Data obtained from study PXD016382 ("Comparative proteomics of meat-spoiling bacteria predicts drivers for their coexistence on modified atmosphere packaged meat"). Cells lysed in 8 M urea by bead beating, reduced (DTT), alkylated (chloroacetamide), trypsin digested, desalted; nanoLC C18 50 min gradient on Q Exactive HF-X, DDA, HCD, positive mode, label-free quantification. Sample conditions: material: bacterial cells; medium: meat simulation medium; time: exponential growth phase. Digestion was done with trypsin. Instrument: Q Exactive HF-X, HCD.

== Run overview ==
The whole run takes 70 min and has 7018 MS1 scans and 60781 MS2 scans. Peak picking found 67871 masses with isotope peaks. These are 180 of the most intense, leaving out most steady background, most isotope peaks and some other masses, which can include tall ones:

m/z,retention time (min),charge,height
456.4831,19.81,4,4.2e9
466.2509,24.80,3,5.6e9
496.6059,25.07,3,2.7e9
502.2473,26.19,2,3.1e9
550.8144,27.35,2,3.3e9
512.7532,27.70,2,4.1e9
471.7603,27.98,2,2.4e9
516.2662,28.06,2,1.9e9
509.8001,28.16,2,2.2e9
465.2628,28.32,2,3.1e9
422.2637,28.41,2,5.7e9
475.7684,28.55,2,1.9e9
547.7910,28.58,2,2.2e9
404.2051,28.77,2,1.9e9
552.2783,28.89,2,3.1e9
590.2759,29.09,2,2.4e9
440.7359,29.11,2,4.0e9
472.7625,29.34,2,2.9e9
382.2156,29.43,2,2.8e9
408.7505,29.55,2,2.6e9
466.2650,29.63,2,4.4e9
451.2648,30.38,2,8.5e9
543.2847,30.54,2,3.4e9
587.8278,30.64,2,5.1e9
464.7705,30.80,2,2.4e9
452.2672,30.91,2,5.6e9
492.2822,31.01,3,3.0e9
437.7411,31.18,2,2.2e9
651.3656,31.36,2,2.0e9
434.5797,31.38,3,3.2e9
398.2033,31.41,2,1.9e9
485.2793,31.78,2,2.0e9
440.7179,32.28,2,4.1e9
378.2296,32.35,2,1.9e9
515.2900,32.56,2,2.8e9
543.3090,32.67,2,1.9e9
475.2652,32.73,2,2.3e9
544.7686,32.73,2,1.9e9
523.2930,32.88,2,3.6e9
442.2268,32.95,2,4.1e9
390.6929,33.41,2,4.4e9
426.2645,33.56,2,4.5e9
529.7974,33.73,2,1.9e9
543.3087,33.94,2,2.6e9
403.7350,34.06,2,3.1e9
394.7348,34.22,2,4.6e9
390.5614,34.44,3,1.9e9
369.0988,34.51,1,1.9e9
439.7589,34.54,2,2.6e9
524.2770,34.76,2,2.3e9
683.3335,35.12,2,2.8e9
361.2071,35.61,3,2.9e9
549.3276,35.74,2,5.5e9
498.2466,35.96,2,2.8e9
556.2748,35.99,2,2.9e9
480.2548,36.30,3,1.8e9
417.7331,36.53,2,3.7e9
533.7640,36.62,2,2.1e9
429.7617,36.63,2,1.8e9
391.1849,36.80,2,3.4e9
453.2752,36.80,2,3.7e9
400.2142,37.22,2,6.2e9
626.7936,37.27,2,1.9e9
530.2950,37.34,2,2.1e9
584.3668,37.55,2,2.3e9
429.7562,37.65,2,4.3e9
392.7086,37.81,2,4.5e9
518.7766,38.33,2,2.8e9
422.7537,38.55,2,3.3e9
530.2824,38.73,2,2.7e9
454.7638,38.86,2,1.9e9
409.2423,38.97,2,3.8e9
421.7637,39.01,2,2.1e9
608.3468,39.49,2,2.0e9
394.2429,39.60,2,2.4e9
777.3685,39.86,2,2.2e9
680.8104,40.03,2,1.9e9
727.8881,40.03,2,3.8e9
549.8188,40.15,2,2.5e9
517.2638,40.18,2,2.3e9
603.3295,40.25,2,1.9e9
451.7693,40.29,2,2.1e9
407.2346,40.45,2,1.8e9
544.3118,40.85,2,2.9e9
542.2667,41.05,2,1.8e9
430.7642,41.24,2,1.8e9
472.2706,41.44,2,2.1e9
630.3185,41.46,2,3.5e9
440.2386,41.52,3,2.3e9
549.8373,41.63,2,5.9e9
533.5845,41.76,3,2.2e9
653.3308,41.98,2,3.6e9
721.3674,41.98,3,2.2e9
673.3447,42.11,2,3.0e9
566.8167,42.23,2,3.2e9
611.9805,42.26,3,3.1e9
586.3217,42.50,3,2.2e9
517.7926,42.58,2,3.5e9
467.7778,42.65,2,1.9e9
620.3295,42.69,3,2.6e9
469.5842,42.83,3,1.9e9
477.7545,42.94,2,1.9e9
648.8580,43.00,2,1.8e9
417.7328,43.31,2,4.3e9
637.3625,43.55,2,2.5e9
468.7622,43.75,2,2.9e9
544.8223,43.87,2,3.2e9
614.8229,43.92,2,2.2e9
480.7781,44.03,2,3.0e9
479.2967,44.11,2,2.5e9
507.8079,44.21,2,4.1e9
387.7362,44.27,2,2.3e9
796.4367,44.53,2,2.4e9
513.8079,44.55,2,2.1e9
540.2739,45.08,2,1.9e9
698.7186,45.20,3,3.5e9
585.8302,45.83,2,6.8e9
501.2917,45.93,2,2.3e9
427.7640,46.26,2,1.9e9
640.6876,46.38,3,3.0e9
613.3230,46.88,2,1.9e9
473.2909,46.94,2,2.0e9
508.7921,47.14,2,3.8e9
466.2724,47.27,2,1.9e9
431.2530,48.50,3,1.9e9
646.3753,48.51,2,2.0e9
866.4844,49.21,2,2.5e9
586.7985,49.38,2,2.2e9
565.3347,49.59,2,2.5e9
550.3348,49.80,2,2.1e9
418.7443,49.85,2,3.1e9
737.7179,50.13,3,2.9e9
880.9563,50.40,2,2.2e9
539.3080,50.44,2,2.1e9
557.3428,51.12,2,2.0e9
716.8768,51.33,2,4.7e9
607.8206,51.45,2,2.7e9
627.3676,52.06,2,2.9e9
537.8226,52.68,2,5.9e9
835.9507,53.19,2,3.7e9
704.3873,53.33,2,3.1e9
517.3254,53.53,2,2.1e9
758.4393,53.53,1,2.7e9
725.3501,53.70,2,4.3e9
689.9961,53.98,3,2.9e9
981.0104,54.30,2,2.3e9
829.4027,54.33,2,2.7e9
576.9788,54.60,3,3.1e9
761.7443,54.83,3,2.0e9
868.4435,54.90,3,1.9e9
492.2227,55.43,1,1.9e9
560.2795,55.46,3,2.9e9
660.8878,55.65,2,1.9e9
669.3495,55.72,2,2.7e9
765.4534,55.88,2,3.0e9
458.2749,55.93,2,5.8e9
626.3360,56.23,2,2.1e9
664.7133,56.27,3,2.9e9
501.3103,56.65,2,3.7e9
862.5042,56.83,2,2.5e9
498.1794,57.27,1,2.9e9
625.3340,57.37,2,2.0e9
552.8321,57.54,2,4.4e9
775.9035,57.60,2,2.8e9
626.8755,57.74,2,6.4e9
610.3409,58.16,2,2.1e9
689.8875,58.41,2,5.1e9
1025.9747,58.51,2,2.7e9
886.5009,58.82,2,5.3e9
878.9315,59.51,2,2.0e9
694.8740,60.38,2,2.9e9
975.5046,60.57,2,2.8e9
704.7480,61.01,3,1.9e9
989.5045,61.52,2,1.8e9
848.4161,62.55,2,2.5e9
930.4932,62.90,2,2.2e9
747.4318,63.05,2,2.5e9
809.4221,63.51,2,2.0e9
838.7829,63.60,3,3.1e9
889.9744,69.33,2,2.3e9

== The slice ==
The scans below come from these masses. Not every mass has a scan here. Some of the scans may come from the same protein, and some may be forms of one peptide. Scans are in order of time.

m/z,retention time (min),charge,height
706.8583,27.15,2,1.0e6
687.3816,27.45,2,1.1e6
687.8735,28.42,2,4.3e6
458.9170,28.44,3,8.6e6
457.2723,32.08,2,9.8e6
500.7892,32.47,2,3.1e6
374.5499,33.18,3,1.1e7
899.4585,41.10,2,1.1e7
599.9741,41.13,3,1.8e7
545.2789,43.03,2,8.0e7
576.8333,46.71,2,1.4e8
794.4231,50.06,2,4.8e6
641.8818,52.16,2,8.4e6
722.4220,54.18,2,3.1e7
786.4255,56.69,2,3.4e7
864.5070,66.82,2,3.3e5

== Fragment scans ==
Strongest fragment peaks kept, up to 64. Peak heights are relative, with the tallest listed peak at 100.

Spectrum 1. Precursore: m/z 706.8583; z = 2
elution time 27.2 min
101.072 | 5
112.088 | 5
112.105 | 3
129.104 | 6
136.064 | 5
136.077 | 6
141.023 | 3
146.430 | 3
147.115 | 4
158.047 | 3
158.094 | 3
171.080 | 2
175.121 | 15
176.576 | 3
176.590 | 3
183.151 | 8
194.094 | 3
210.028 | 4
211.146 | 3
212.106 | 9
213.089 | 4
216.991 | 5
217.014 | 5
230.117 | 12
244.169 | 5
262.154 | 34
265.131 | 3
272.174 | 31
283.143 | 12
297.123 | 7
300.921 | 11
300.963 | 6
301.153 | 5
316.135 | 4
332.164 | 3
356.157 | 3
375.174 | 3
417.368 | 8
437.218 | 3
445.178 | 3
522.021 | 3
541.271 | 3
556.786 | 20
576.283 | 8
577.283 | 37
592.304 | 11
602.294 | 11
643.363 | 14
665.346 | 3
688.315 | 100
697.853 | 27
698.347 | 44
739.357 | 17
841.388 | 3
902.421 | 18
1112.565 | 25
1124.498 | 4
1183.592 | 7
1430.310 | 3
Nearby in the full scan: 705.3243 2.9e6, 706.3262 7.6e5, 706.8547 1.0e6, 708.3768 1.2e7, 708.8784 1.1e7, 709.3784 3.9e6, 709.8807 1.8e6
Peptide call: QTAPIYHSNEPR - 99%
Source protein: PTS system, fructose-specific IIA component / PTS system, fructose-specific IIB component / PTS system, fructose-specific IIC component (C122C_0427, A0ABM9V2H8)
Ions assigned:
- 101.072: a(1)
- 112.088: R-NH3 immonium
- 136.077: Y immonium
- 158.094: y(1)-NH3
- 175.121: y(1)
- 183.151: int PI-CO
- 211.146: int PI
- 212.106: b(2)-H2O
- 213.089: b(2)-NH3
- 230.117: b(2)
- 272.174: y(2)
- 283.143: b(3)-H2O
- 301.153: b(3)
- 556.786: y(9)++
- 592.304: y(10)++
- 602.294: y(5)
- 697.853: prec-H2O++
- 698.347: prec-NH3++
- 739.357: y(6)
- 902.421: y(7)
- 1112.565: y(9)
- 1124.498: b(10)-NH3
- 1183.592: y(10)

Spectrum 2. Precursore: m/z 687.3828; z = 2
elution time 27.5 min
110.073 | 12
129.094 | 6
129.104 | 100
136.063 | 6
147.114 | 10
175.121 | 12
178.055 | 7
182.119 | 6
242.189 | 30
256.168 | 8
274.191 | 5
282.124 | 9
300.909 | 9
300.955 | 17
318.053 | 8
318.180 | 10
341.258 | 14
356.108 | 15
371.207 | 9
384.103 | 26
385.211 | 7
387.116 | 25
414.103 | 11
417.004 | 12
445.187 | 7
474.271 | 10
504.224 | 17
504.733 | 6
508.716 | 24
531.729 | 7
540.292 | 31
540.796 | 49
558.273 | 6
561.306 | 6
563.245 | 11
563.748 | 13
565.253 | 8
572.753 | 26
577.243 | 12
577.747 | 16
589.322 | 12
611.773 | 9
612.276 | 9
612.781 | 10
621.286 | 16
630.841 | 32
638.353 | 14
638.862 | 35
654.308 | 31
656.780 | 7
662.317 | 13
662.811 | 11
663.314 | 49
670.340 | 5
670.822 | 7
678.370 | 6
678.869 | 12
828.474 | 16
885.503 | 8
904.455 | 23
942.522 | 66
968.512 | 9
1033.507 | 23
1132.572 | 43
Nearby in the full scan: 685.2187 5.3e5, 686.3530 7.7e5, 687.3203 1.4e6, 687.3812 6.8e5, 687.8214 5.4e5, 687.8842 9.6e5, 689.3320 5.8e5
Peptide call: IKVETNGASGVGNK - 99%
Source protein: PTS system, fructose-specific IIA component / PTS system, fructose-specific IIB component / PTS system, fructose-specific IIC component (C122C_0427, A0ABM9V2H8)
Ions assigned:
- 129.104: y(1)-H2O
- 147.114: y(1)
- 242.189: b(2)
- 318.180: y(3)
- 341.258: b(3)
- 474.271: y(5)
- 558.273: y(12)-NH3++
- 561.306: y(6)
- 630.841: y(13)++
- 678.370: prec-H2O++
- 678.869: prec-NH3++
- 904.455: y(10)
- 1033.507: y(11)
- 1132.572: y(12)

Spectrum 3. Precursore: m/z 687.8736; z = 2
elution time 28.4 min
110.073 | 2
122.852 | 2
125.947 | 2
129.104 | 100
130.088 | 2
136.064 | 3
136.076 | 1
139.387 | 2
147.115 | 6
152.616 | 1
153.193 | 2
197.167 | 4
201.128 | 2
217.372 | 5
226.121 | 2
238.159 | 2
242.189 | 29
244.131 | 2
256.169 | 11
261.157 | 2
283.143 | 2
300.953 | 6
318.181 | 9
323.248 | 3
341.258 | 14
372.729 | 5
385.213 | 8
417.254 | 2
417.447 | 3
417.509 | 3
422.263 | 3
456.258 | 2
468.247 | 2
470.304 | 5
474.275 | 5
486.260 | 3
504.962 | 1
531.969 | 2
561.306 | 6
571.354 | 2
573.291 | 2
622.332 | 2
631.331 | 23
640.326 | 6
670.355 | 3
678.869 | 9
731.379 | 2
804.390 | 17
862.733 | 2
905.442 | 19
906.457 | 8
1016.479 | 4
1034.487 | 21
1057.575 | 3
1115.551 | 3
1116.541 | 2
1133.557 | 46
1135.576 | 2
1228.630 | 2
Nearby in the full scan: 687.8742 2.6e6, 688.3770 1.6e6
Against scan 2, this peptide measures about 0.98 Da heavier. The peaks in common include that scan's b(2), b(3), y(1), y(3), y(5) and y(6). Moved by the same mass, divided by the ion's charge: that scan's y(10) to 905.442, y(11) to 1034.487, y(12) to 1133.557, y(13)++ to 631.331.
Peptide call: IKVETN(deam)GASGVGNK - 90%
Source protein: PTS system, fructose-specific IIA component / PTS system, fructose-specific IIB component / PTS system, fructose-specific IIC component (C122C_0427, A0ABM9V2H8)
Ions assigned:
- 129.104: y(1)-H2O
- 130.088: y(1)-NH3
- 147.115: y(1)
- 242.189: b(2)
- 244.131: y(2)-NH3
- 261.157: y(2)
- 318.181: y(3)
- 323.248: b(3)-H2O
- 341.258: b(3)
- 417.254: y(4)
- 470.304: b(4)
- 474.275: y(5)
- 561.306: y(6)
- 571.354: b(5)
- 631.331: y(13)++
- 678.869: prec-H2O++
- 804.390: y(9)
- 905.442: y(10)
- 1016.479: y(11)-H2O
- 1034.487: y(11)
- 1057.575: b(11)
- 1115.551: y(12)-H2O
- 1133.557: y(12)
- 1228.630: b(13)

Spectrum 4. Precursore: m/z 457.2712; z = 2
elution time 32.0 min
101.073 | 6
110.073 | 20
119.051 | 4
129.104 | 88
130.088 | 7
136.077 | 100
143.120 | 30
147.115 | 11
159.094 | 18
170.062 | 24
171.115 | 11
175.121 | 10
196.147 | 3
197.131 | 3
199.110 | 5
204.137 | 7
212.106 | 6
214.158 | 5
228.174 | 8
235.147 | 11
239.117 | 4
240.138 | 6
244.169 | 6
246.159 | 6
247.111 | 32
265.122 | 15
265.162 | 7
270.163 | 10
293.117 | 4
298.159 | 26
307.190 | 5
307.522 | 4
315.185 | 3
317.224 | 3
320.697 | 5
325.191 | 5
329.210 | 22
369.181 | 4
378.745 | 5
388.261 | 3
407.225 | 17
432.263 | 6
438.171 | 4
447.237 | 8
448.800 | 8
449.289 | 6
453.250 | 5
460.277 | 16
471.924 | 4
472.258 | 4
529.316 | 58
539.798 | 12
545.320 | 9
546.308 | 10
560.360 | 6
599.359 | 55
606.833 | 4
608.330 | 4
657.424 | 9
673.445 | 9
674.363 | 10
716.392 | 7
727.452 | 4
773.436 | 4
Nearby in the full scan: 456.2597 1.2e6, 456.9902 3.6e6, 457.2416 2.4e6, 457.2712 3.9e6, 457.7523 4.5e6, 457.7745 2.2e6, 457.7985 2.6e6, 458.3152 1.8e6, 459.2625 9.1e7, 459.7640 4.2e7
Peptide call: WKPNLQK - 95%
Source protein: Large ribosomal subunit protein bL28 (rpmB, A0AB35FYA3)
Ions assigned:
- 101.073: Q immonium
- 129.104: y(1)-H2O
- 130.088: y(1)-NH3
- 147.115: y(1)
- 159.094: W immonium
- 298.159: b(2)-NH3
- 315.185: b(2)
- 388.261: y(3)
- 599.359: y(5)
- 727.452: y(6)

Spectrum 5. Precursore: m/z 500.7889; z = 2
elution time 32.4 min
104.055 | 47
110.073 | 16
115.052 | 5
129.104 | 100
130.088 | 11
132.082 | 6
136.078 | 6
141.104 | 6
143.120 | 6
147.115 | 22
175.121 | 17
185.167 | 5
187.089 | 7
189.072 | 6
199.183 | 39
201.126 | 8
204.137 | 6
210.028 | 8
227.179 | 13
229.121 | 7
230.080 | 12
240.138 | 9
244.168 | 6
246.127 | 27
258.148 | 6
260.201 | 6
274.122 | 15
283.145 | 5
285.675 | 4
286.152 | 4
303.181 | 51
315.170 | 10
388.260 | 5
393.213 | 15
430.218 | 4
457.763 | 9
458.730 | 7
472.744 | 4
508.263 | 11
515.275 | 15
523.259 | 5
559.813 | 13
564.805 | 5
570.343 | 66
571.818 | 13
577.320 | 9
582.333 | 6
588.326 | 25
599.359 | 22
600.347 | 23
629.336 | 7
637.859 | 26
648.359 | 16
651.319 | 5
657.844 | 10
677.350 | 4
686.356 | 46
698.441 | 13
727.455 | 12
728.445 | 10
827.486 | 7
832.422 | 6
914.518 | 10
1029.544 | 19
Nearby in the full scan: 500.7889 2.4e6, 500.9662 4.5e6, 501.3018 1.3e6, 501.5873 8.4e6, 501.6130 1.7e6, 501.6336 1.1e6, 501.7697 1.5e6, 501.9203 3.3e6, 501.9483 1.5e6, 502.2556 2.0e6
Against scan 4, the neutral mass is about 87.04 Da heavier. Recurring here: scan 4's y(1), y(3), y(5) and y(6).
Peptide call: SWKPNLQK - 90%
Source protein: Large ribosomal subunit protein bL28 (rpmB, A0AB35FYA3)
Ions assigned:
- 129.104: y(1)-H2O
- 130.088: y(1)-NH3
- 147.115: y(1)
- 246.127: a(2)
- 258.148: y(2)-NH3
- 274.122: b(2)
- 388.260: y(3)
- 582.333: y(5)-NH3
- 599.359: y(5)
- 727.455: y(6)
Apparently also in the isolation window: MGGDIDSEKPGQIR, 3+, precursor 501.59. Ions: y(1) 175.121, b(2) 189.072, y(5) 570.343, y(6) 698.441, y(7) 827.486, y(8) 914.518, y(9) 1029.544

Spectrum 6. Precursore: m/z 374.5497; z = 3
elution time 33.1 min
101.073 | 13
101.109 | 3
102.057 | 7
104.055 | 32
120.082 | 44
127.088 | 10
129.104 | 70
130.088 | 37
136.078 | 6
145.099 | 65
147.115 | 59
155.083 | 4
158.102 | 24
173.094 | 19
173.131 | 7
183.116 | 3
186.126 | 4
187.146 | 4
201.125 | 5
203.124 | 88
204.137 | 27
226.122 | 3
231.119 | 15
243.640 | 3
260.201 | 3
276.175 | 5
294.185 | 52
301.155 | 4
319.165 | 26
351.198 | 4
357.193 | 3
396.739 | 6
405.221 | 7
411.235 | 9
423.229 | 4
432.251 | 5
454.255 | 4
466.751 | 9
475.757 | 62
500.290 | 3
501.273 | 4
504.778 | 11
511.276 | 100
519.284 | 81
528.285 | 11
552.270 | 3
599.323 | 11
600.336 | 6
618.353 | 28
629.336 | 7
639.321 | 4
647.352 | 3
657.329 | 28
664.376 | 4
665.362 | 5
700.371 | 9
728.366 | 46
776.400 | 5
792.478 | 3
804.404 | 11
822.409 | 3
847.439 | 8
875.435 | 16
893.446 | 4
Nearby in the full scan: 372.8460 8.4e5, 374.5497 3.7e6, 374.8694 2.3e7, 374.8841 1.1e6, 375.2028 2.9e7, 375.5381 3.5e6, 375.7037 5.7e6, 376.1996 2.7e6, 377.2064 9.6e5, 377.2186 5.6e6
Peptide call: ITDKQEFLK - 99%
Source protein: PTS system, fructose-specific IIA component / PTS system, fructose-specific IIB component / PTS system, fructose-specific IIC component (C122C_0427, A0ABM9V2H8)
Ions assigned:
- 101.073: Q immonium
- 101.109: K immonium
- 102.057: E immonium
- 120.082: F immonium
- 129.104: y(1)-H2O
- 130.088: y(1)-NH3
- 147.115: y(1)
- 187.146: a(2)
- 204.137: y(3)++
- 260.201: y(2)
- 396.739: y(6)++
- 454.255: y(7)++
- 504.778: y(8)++
- 519.284: y(4)-NH3
- 647.352: y(5)-NH3
- 664.376: y(5)
- 792.478: y(6)

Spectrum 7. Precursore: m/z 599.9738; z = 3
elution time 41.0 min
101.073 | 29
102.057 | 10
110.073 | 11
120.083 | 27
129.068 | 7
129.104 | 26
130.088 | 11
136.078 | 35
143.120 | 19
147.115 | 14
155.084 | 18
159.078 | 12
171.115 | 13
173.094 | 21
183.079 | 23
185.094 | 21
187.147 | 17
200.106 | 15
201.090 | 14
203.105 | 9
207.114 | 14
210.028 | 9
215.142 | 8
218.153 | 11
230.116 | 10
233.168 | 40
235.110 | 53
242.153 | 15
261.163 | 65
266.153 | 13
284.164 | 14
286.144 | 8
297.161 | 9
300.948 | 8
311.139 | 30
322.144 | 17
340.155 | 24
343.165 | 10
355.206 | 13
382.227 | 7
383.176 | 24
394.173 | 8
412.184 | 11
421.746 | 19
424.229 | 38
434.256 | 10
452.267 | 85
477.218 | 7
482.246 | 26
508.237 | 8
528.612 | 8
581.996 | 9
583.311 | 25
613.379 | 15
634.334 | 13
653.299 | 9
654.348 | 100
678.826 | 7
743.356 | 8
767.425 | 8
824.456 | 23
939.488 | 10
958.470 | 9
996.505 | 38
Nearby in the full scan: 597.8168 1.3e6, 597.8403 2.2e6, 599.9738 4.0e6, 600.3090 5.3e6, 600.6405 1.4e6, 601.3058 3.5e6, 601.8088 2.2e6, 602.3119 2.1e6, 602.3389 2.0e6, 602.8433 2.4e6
Peptide call: EAQTTTGLGDGIAMPHAK - 99%
Source protein: PTS system, fructose-specific IIA component / PTS system, fructose-specific IIB component / PTS system, fructose-specific IIC component (C122C_0427, A0ABM9V2H8)
Ions assigned:
- 101.073: Q immonium
- 102.057: a(1)
- 110.073: H immonium
- 129.104: y(1)-H2O
- 130.088: y(1)-NH3
- 147.115: y(1)
- 173.094: a(2)
- 183.079: b(2)-H2O
- 201.090: b(2)
- 218.153: y(2)
- 242.153: int GIA
- 286.144: int LGD
- 311.139: b(3)-H2O
- 343.165: int GLGD
- 412.184: b(4)-H2O
- 434.256: y(4)-H2O
- 452.267: y(4)
- 583.311: y(5)
- 634.334: y(13)++
- 654.348: y(6)
- 767.425: y(7)
- 824.456: y(8)
- 939.488: y(9)
- 996.505: y(10)

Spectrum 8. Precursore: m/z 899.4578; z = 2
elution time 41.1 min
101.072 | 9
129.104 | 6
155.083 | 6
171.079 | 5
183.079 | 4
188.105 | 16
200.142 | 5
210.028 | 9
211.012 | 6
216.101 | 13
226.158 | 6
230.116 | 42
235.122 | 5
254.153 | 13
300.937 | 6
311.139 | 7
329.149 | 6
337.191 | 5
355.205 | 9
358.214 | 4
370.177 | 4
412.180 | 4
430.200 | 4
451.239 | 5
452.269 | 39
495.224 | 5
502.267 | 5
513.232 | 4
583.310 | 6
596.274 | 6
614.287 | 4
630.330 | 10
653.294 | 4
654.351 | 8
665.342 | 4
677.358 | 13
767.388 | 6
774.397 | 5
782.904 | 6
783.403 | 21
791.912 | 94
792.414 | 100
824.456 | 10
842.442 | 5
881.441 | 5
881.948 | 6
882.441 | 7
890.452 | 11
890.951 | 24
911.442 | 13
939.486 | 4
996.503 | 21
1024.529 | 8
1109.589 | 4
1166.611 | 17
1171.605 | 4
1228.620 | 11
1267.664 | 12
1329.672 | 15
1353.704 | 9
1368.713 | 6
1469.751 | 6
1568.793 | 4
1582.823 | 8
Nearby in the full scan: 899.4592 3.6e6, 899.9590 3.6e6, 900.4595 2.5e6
The same neutral mass as scan 7, at another charge and at about the same time. Shared peaks include scan 7's y(4), y(5), y(6), y(8), y(9) and y(10).
Peptide call: EAQTTTGLGDGIAMPHAK - 99%
Source protein: PTS system, fructose-specific IIA component / PTS system, fructose-specific IIB component / PTS system, fructose-specific IIC component (C122C_0427, A0ABM9V2H8)
Ions assigned:
- 101.072: Q immonium
- 129.104: y(1)-H2O
- 183.079: b(2)-H2O
- 200.142: y(2)-H2O
- 311.139: b(3)-H2O
- 329.149: b(3)
- 430.200: b(4)
- 452.269: y(4)
- 513.232: b(5)-H2O
- 583.310: y(5)
- 614.287: b(6)-H2O
- 654.351: y(6)
- 824.456: y(8)
- 890.452: prec-H2O++
- 890.951: prec-NH3++
- 939.486: y(9)
- 996.503: y(10)
- 1109.589: y(11)
- 1166.611: y(12)
- 1267.664: y(13)
- 1368.713: y(14)
- 1469.751: y(15)

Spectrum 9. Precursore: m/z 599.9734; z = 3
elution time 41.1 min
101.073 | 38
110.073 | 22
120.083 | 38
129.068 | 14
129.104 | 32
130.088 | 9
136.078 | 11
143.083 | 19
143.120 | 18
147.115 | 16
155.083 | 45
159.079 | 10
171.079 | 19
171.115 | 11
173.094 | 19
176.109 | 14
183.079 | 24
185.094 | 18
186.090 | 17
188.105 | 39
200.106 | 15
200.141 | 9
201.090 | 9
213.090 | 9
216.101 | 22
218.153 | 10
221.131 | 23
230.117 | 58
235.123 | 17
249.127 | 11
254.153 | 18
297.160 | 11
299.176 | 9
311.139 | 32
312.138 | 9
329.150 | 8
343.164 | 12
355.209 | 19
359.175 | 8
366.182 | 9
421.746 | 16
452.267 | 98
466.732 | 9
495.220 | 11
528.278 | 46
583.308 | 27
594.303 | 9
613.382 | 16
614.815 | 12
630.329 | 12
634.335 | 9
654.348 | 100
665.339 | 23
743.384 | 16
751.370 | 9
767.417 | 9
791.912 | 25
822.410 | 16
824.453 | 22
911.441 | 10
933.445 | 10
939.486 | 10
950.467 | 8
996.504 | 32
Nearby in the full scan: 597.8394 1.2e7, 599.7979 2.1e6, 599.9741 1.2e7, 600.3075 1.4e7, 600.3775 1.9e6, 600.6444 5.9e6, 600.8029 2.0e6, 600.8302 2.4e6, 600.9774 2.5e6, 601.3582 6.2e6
The same precursor as scan 7 and at about the same time. The peaks in common include that scan's y(2), y(4), y(5), y(6), y(8), y(9), y(10) and y(13)++.
Peptide call: EAQTTTGLGDGIAMPHAK - 99%
Source protein: PTS system, fructose-specific IIA component / PTS system, fructose-specific IIB component / PTS system, fructose-specific IIC component (C122C_0427, A0ABM9V2H8)
Ions assigned:
- 101.073: Q immonium
- 110.073: H immonium
- 129.104: y(1)-H2O
- 130.088: y(1)-NH3
- 147.115: y(1)
- 173.094: a(2)
- 183.079: b(2)-H2O
- 200.141: y(2)-H2O
- 201.090: b(2)
- 218.153: y(2)
- 311.139: b(3)-H2O
- 329.150: b(3)
- 343.164: int GLGD
- 355.209: y(3)
- 452.267: y(4)
- 583.308: y(5)
- 594.303: prec-NH3+++
- 634.335: y(13)++
- 654.348: y(6)
- 824.453: y(8)
- 939.486: y(9)
- 996.504: y(10)

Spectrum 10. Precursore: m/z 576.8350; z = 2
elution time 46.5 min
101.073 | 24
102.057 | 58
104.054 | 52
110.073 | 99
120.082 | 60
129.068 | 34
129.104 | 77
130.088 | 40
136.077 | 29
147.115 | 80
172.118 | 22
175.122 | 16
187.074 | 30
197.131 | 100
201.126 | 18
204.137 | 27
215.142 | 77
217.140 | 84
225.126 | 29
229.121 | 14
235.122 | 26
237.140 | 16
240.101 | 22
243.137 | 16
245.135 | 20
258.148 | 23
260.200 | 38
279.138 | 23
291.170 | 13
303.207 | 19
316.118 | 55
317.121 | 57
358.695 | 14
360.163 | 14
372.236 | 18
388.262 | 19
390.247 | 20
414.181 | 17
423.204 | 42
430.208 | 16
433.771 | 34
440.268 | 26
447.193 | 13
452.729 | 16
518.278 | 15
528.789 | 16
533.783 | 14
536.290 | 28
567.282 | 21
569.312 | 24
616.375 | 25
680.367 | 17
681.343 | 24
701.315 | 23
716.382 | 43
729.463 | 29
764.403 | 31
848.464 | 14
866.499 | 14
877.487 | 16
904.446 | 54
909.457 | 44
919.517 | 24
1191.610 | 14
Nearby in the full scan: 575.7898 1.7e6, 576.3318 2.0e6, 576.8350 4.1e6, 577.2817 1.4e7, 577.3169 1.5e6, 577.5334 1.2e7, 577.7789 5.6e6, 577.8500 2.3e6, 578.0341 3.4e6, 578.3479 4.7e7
Peptide call: TRLM(ox)FVIEK - 60%
Source protein: Uncharacterized protein (CKN69_06365, A0A2R8A2R9, Carnobacterium divergens), if the peptide is right
Ions assigned:
- 104.054: M immonium
- 120.082: F immonium
- 130.088: y(1)-NH3
- 147.115: y(1)
- 258.148: y(2)-H2O
- 518.278: b(4)
- 764.403: b(6)
- 877.487: b(7)

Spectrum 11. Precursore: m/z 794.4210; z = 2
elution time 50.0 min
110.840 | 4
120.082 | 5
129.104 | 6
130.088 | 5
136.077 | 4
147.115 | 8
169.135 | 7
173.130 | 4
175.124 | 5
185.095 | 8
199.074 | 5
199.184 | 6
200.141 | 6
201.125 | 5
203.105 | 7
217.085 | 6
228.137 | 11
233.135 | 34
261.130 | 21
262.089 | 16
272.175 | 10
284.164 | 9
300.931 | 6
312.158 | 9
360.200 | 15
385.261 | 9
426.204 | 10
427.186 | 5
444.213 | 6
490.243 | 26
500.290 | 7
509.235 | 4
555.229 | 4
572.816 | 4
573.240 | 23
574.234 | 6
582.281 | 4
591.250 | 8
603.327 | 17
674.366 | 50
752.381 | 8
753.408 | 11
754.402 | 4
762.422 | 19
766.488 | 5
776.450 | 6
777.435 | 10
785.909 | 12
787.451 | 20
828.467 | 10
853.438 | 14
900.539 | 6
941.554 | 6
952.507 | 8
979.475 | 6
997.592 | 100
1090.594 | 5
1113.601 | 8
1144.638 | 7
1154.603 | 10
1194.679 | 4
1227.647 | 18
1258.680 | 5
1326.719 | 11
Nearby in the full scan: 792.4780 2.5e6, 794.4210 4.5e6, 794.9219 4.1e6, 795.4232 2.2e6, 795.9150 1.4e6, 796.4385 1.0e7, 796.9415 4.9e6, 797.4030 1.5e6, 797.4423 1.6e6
Peptide call: ESINM(ox)PLIALGGSNR - 99%
Source protein: Ppx/GppA family phosphatase (KII88_07330, A0AB35G0X7)
Ions assigned:
- 173.130: int SI-CO
- 175.124: y(1)
- 199.074: b(2)-H2O
- 200.141: int IN-CO
- 201.125: int SI
- 217.085: b(2)
- 228.137: int IN
- 262.089: int NM(ox)
- 312.158: b(3)-H2O
- 426.204: b(4)-H2O
- 427.186: b(4)-NH3
- 444.213: b(4)
- 490.243: y(5)
- 572.816: y(11)++
- 573.240: b(5)-H2O
- 591.250: b(5)
- 603.327: y(6)
- 674.366: y(7)
- 762.422: prec-CH4SO++
- 785.909: prec-NH3++
- 787.451: y(8)
- 900.539: y(9)
- 997.592: y(10)
- 1144.638: y(11)
- 1194.679: y(12)-CH4SO
- 1258.680: y(12)
Apparently also in the isolation window: M(ox)IVNGDISQIDLPR, 2+, precursor 793.92. Ions: b(2) 261.130, y(2) 272.175, b(3) 360.200, y(3) 385.261, y(4) 500.290, y(7) 828.467, y(8) 941.554, y(10) 1113.601, y(11) 1227.647, y(12) 1326.719

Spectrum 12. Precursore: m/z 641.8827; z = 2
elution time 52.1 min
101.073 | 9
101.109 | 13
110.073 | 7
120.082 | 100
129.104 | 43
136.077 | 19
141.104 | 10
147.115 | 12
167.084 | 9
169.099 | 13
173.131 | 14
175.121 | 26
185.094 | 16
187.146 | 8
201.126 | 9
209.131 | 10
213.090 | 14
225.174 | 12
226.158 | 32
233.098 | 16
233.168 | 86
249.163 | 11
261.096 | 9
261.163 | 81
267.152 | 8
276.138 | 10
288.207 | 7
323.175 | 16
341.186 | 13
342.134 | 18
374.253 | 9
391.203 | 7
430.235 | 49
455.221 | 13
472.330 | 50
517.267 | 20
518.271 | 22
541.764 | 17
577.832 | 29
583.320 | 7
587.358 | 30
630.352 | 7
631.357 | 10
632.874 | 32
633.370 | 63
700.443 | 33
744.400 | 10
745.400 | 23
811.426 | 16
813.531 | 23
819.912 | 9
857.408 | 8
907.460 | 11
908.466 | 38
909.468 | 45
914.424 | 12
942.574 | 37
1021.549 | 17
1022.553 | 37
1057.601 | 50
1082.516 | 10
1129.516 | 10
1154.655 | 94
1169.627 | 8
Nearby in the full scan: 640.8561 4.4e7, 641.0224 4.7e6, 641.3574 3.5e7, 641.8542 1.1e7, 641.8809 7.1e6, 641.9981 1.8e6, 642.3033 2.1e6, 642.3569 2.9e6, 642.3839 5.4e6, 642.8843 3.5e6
Peptide call: KPDELIDLALR - 99%
Source protein: PTS system, fructose-specific IIA component / PTS system, fructose-specific IIB component / PTS system, fructose-specific IIC component (C122C_0427, A0ABM9V2H8)
Ions assigned:
- 101.109: a(1)
- 175.121: y(1)
- 209.131: b(2)-NH3
- 226.158: b(2)
- 288.207: y(2)
- 323.175: b(3)-H2O
- 341.186: b(3)
- 342.134: int PDE
- 455.221: int PDEL
- 472.330: y(4)
- 577.832: y(10)++
- 583.320: b(5)
- 587.358: y(5)
- 632.874: prec-H2O++
- 633.370: prec-NH3++
- 700.443: y(6)
- 811.426: b(7)
- 813.531: y(7)
- 942.574: y(8)
- 1057.601: y(9)
- 1154.655: y(10)
Apparently also in the isolation window: LFIYNISPADK, 2+, precursor 640.86. Ions: y(1) 147.115, b(2) 261.163, y(4) 430.235, y(5) 517.267, y(6) 630.352, y(7) 744.400, y(8) 907.460

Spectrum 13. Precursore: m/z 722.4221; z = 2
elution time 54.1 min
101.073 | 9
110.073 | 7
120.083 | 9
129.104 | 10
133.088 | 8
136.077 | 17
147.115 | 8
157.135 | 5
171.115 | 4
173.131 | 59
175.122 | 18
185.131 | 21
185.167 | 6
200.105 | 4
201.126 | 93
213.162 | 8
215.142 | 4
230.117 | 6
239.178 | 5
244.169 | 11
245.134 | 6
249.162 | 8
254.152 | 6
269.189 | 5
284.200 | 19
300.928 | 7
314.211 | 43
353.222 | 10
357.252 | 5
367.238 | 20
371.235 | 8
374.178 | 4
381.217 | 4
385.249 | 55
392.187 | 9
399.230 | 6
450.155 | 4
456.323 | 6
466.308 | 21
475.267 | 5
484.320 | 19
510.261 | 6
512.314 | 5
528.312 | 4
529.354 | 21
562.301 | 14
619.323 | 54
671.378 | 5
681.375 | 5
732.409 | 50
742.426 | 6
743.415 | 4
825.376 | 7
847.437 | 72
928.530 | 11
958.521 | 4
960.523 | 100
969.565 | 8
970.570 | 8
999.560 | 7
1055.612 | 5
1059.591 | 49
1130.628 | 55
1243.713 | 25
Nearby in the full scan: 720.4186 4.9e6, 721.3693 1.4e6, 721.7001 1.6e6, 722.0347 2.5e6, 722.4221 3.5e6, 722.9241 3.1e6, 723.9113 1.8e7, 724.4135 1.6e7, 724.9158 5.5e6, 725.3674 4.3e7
Peptide call: TVIAVIDLGSNSVR - 99%
Source protein: Ppx/GppA family phosphatase (KII88_07330, A0AB35G0X7)
Ions assigned:
- 157.135: int IA-CO
- 171.115: int AV
- 173.131: a(2)
- 175.122: y(1)
- 185.131: int IA
- 185.167: int VI-CO
- 201.126: b(2)
- 213.162: int VI
- 284.200: int VIA
- 314.211: b(3)
- 357.252: a(4)
- 367.238: b(4)-H2O
- 385.249: b(4)
- 399.230: int AVID
- 456.323: a(5)
- 466.308: b(5)-H2O
- 475.267: y(4)
- 484.320: b(5)
- 562.301: y(5)
- 619.323: y(6)
- 732.409: y(7)
- 847.437: y(8)
- 960.523: y(9)
- 969.565: b(10)
- 970.570: b(10) isotope
- 1059.591: y(10)
- 1130.628: y(11)
- 1243.713: y(12)

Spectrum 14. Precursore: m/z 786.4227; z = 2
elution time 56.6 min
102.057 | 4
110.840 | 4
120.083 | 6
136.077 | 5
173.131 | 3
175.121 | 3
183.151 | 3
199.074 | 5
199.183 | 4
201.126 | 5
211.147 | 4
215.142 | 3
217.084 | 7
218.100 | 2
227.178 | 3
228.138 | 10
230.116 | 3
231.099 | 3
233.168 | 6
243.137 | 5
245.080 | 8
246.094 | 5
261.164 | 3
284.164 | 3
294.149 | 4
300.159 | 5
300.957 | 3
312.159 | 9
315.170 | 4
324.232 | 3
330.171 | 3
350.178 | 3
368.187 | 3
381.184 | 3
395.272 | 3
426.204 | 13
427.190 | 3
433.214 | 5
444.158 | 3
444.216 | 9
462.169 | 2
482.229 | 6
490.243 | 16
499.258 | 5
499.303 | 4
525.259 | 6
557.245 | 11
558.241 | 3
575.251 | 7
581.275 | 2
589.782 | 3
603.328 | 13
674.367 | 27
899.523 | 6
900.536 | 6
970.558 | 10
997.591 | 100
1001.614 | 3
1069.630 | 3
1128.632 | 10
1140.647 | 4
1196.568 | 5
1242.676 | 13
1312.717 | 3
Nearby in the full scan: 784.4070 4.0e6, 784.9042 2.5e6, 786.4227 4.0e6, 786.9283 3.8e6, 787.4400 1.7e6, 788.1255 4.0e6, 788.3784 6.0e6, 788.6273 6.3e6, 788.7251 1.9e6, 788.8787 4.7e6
Compared with scan 11, this peptide measures about 16.00 Da lighter. Recurring here: that scan's b(2), b(4), y(1), y(5), y(6), y(7), y(9) and y(10). Shifted by that mass: that scan's b(5) to 575.251, y(11) to 1128.632, y(12) to 1242.676.
Peptide call: ESINMPLIALGGSNR - 99%
Source protein: Ppx/GppA family phosphatase (KII88_07330, A0AB35G0X7)
Ions assigned:
- 102.057: a(1)
- 173.131: int SI-CO
- 175.121: y(1)
- 183.151: int PL-CO
- 199.074: b(2)-H2O
- 199.183: int LI-CO
- 201.126: int SI
- 211.147: int PL
- 217.084: b(2)
- 218.100: int NM-CO
- 227.178: int LI
- 228.138: int IN
- 246.094: int NM
- 312.159: b(3)-H2O
- 315.170: int SIN
- 324.232: int PLI
- 330.171: b(3)
- 395.272: int PLIA
- 426.204: b(4)-H2O
- 427.190: b(4)-NH3
- 444.216: b(4)
- 490.243: y(5)
- 499.303: y(10)++
- 557.245: b(5)-H2O
- 575.251: b(5)
- 603.328: y(6)
- 674.367: y(7)
- 900.536: y(9)
- 997.591: y(10)
- 1128.632: y(11)
- 1242.676: y(12)

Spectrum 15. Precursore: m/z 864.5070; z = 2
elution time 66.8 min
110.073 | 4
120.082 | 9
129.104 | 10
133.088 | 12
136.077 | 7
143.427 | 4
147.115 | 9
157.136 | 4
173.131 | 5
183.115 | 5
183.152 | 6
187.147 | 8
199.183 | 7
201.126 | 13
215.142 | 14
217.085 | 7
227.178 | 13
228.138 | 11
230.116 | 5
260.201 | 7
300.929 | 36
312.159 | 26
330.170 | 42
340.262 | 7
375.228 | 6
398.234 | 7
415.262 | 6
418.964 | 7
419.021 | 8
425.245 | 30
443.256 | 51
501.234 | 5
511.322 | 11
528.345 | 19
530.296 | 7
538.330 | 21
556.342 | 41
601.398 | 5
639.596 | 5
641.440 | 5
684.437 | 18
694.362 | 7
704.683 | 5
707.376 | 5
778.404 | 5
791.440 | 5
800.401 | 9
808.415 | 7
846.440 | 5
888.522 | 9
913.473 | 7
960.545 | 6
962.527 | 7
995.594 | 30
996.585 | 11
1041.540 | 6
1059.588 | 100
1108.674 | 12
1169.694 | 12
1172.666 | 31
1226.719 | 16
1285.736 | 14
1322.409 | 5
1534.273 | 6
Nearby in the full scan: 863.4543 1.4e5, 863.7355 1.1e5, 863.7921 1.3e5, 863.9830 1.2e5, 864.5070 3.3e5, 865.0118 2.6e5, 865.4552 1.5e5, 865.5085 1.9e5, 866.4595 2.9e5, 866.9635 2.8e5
Peptide call: ISELLLPDVM(ox)LLDLK - 99%
Source protein: PTS system, fructose-specific IIA component / PTS system, fructose-specific IIB component / PTS system, fructose-specific IIC component (C122C_0427, A0ABM9V2H8)
Ions assigned:
- 129.104: y(1)-H2O
- 147.115: y(1)
- 173.131: a(2)
- 183.115: b(2)-H2O
- 199.183: int LL-CO
- 201.126: b(2)
- 217.085: int SE
- 227.178: int LL
- 260.201: y(2)
- 312.159: b(3)-H2O
- 330.170: b(3)
- 340.262: int LLL
- 375.228: y(3)
- 415.262: a(4)
- 425.245: b(4)-H2O
- 443.256: b(4)
- 528.345: a(5)
- 530.296: y(9)++
- 538.330: b(5)-H2O
- 556.342: b(5)
- 601.398: y(5)
- 684.437: y(6)-CH4SO
- 962.527: y(8)
- 995.594: y(9)-CH4SO
- 1059.588: y(9)
- 1108.674: y(10)-CH4SO
- 1172.666: y(10)

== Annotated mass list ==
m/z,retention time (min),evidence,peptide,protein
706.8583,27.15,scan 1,QTAPIYHSNEPR,"PTS system, fructose-specific IIA component / PTS system, fructose-specific IIB component / PTS system, fructose-specific IIC component (A0ABM9V2H8)"
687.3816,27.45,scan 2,IKVETNGASGVGNK,"PTS system, fructose-specific IIA component / PTS system, fructose-specific IIB component / PTS system, fructose-specific IIC component (A0ABM9V2H8)"
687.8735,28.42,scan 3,IKVETN(deam)GASGVGNK,"PTS system, fructose-specific IIA component / PTS system, fructose-specific IIB component / PTS system, fructose-specific IIC component (A0ABM9V2H8)"
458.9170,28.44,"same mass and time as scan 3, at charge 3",IKVETN(deam)GASGVGNK,"PTS system, fructose-specific IIA component / PTS system, fructose-specific IIB component / PTS system, fructose-specific IIC component (A0ABM9V2H8)"
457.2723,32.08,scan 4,WKPNLQK,rpmB
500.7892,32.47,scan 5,SWKPNLQK,rpmB
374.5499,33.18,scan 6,ITDKQEFLK,"PTS system, fructose-specific IIA component / PTS system, fructose-specific IIB component / PTS system, fructose-specific IIC component (A0ABM9V2H8)"
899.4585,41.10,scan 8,EAQTTTGLGDGIAMPHAK,"PTS system, fructose-specific IIA component / PTS system, fructose-specific IIB component / PTS system, fructose-specific IIC component (A0ABM9V2H8)"
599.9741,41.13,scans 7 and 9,EAQTTTGLGDGIAMPHAK,"PTS system, fructose-specific IIA component / PTS system, fructose-specific IIB component / PTS system, fructose-specific IIC component (A0ABM9V2H8)"
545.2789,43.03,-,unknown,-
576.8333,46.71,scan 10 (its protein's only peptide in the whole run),TRLM(ox)FVIEK (uncertain),"Uncharacterized protein (A0A2R8A2R9), if the peptide is right (rests on one peptide)"
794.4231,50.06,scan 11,ESINM(ox)PLIALGGSNR,Ppx/GppA family phosphatase (A0AB35G0X7)
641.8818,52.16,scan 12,KPDELIDLALR,"PTS system, fructose-specific IIA component / PTS system, fructose-specific IIB component / PTS system, fructose-specific IIC component (A0ABM9V2H8)"
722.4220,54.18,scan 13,TVIAVIDLGSNSVR,Ppx/GppA family phosphatase (A0AB35G0X7)
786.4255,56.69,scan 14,ESINMPLIALGGSNR,Ppx/GppA family phosphatase (A0AB35G0X7)
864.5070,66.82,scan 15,ISELLLPDVM(ox)LLDLK,"PTS system, fructose-specific IIA component / PTS system, fructose-specific IIB component / PTS system, fructose-specific IIC component (A0ABM9V2H8)"

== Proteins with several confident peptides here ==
- Scans 1, 2, 3, 6, 7, 8, 9, 12 and 15: 6 peptides of PTS system, fructose-specific IIA component / PTS system, fructose-specific IIB component / PTS system, fructose-specific IIC component (C122C_0427, A0ABM9V2H8). These scans cover residues 3-17, 38-46, 52-69, 196-209 and 250-272 of its 639 residues.
- Scans 4 and 5: 2 peptides of Large ribosomal subunit protein bL28 (rpmB, A0AB35FYA3). These scans cover residues 27-34 of its 66 residues.
- Scans 11, 13 and 14: 2 peptides of Ppx/GppA family phosphatase (KII88_07330, A0AB35G0X7). These scans cover residues 2-15 and 199-213 of its 327 residues.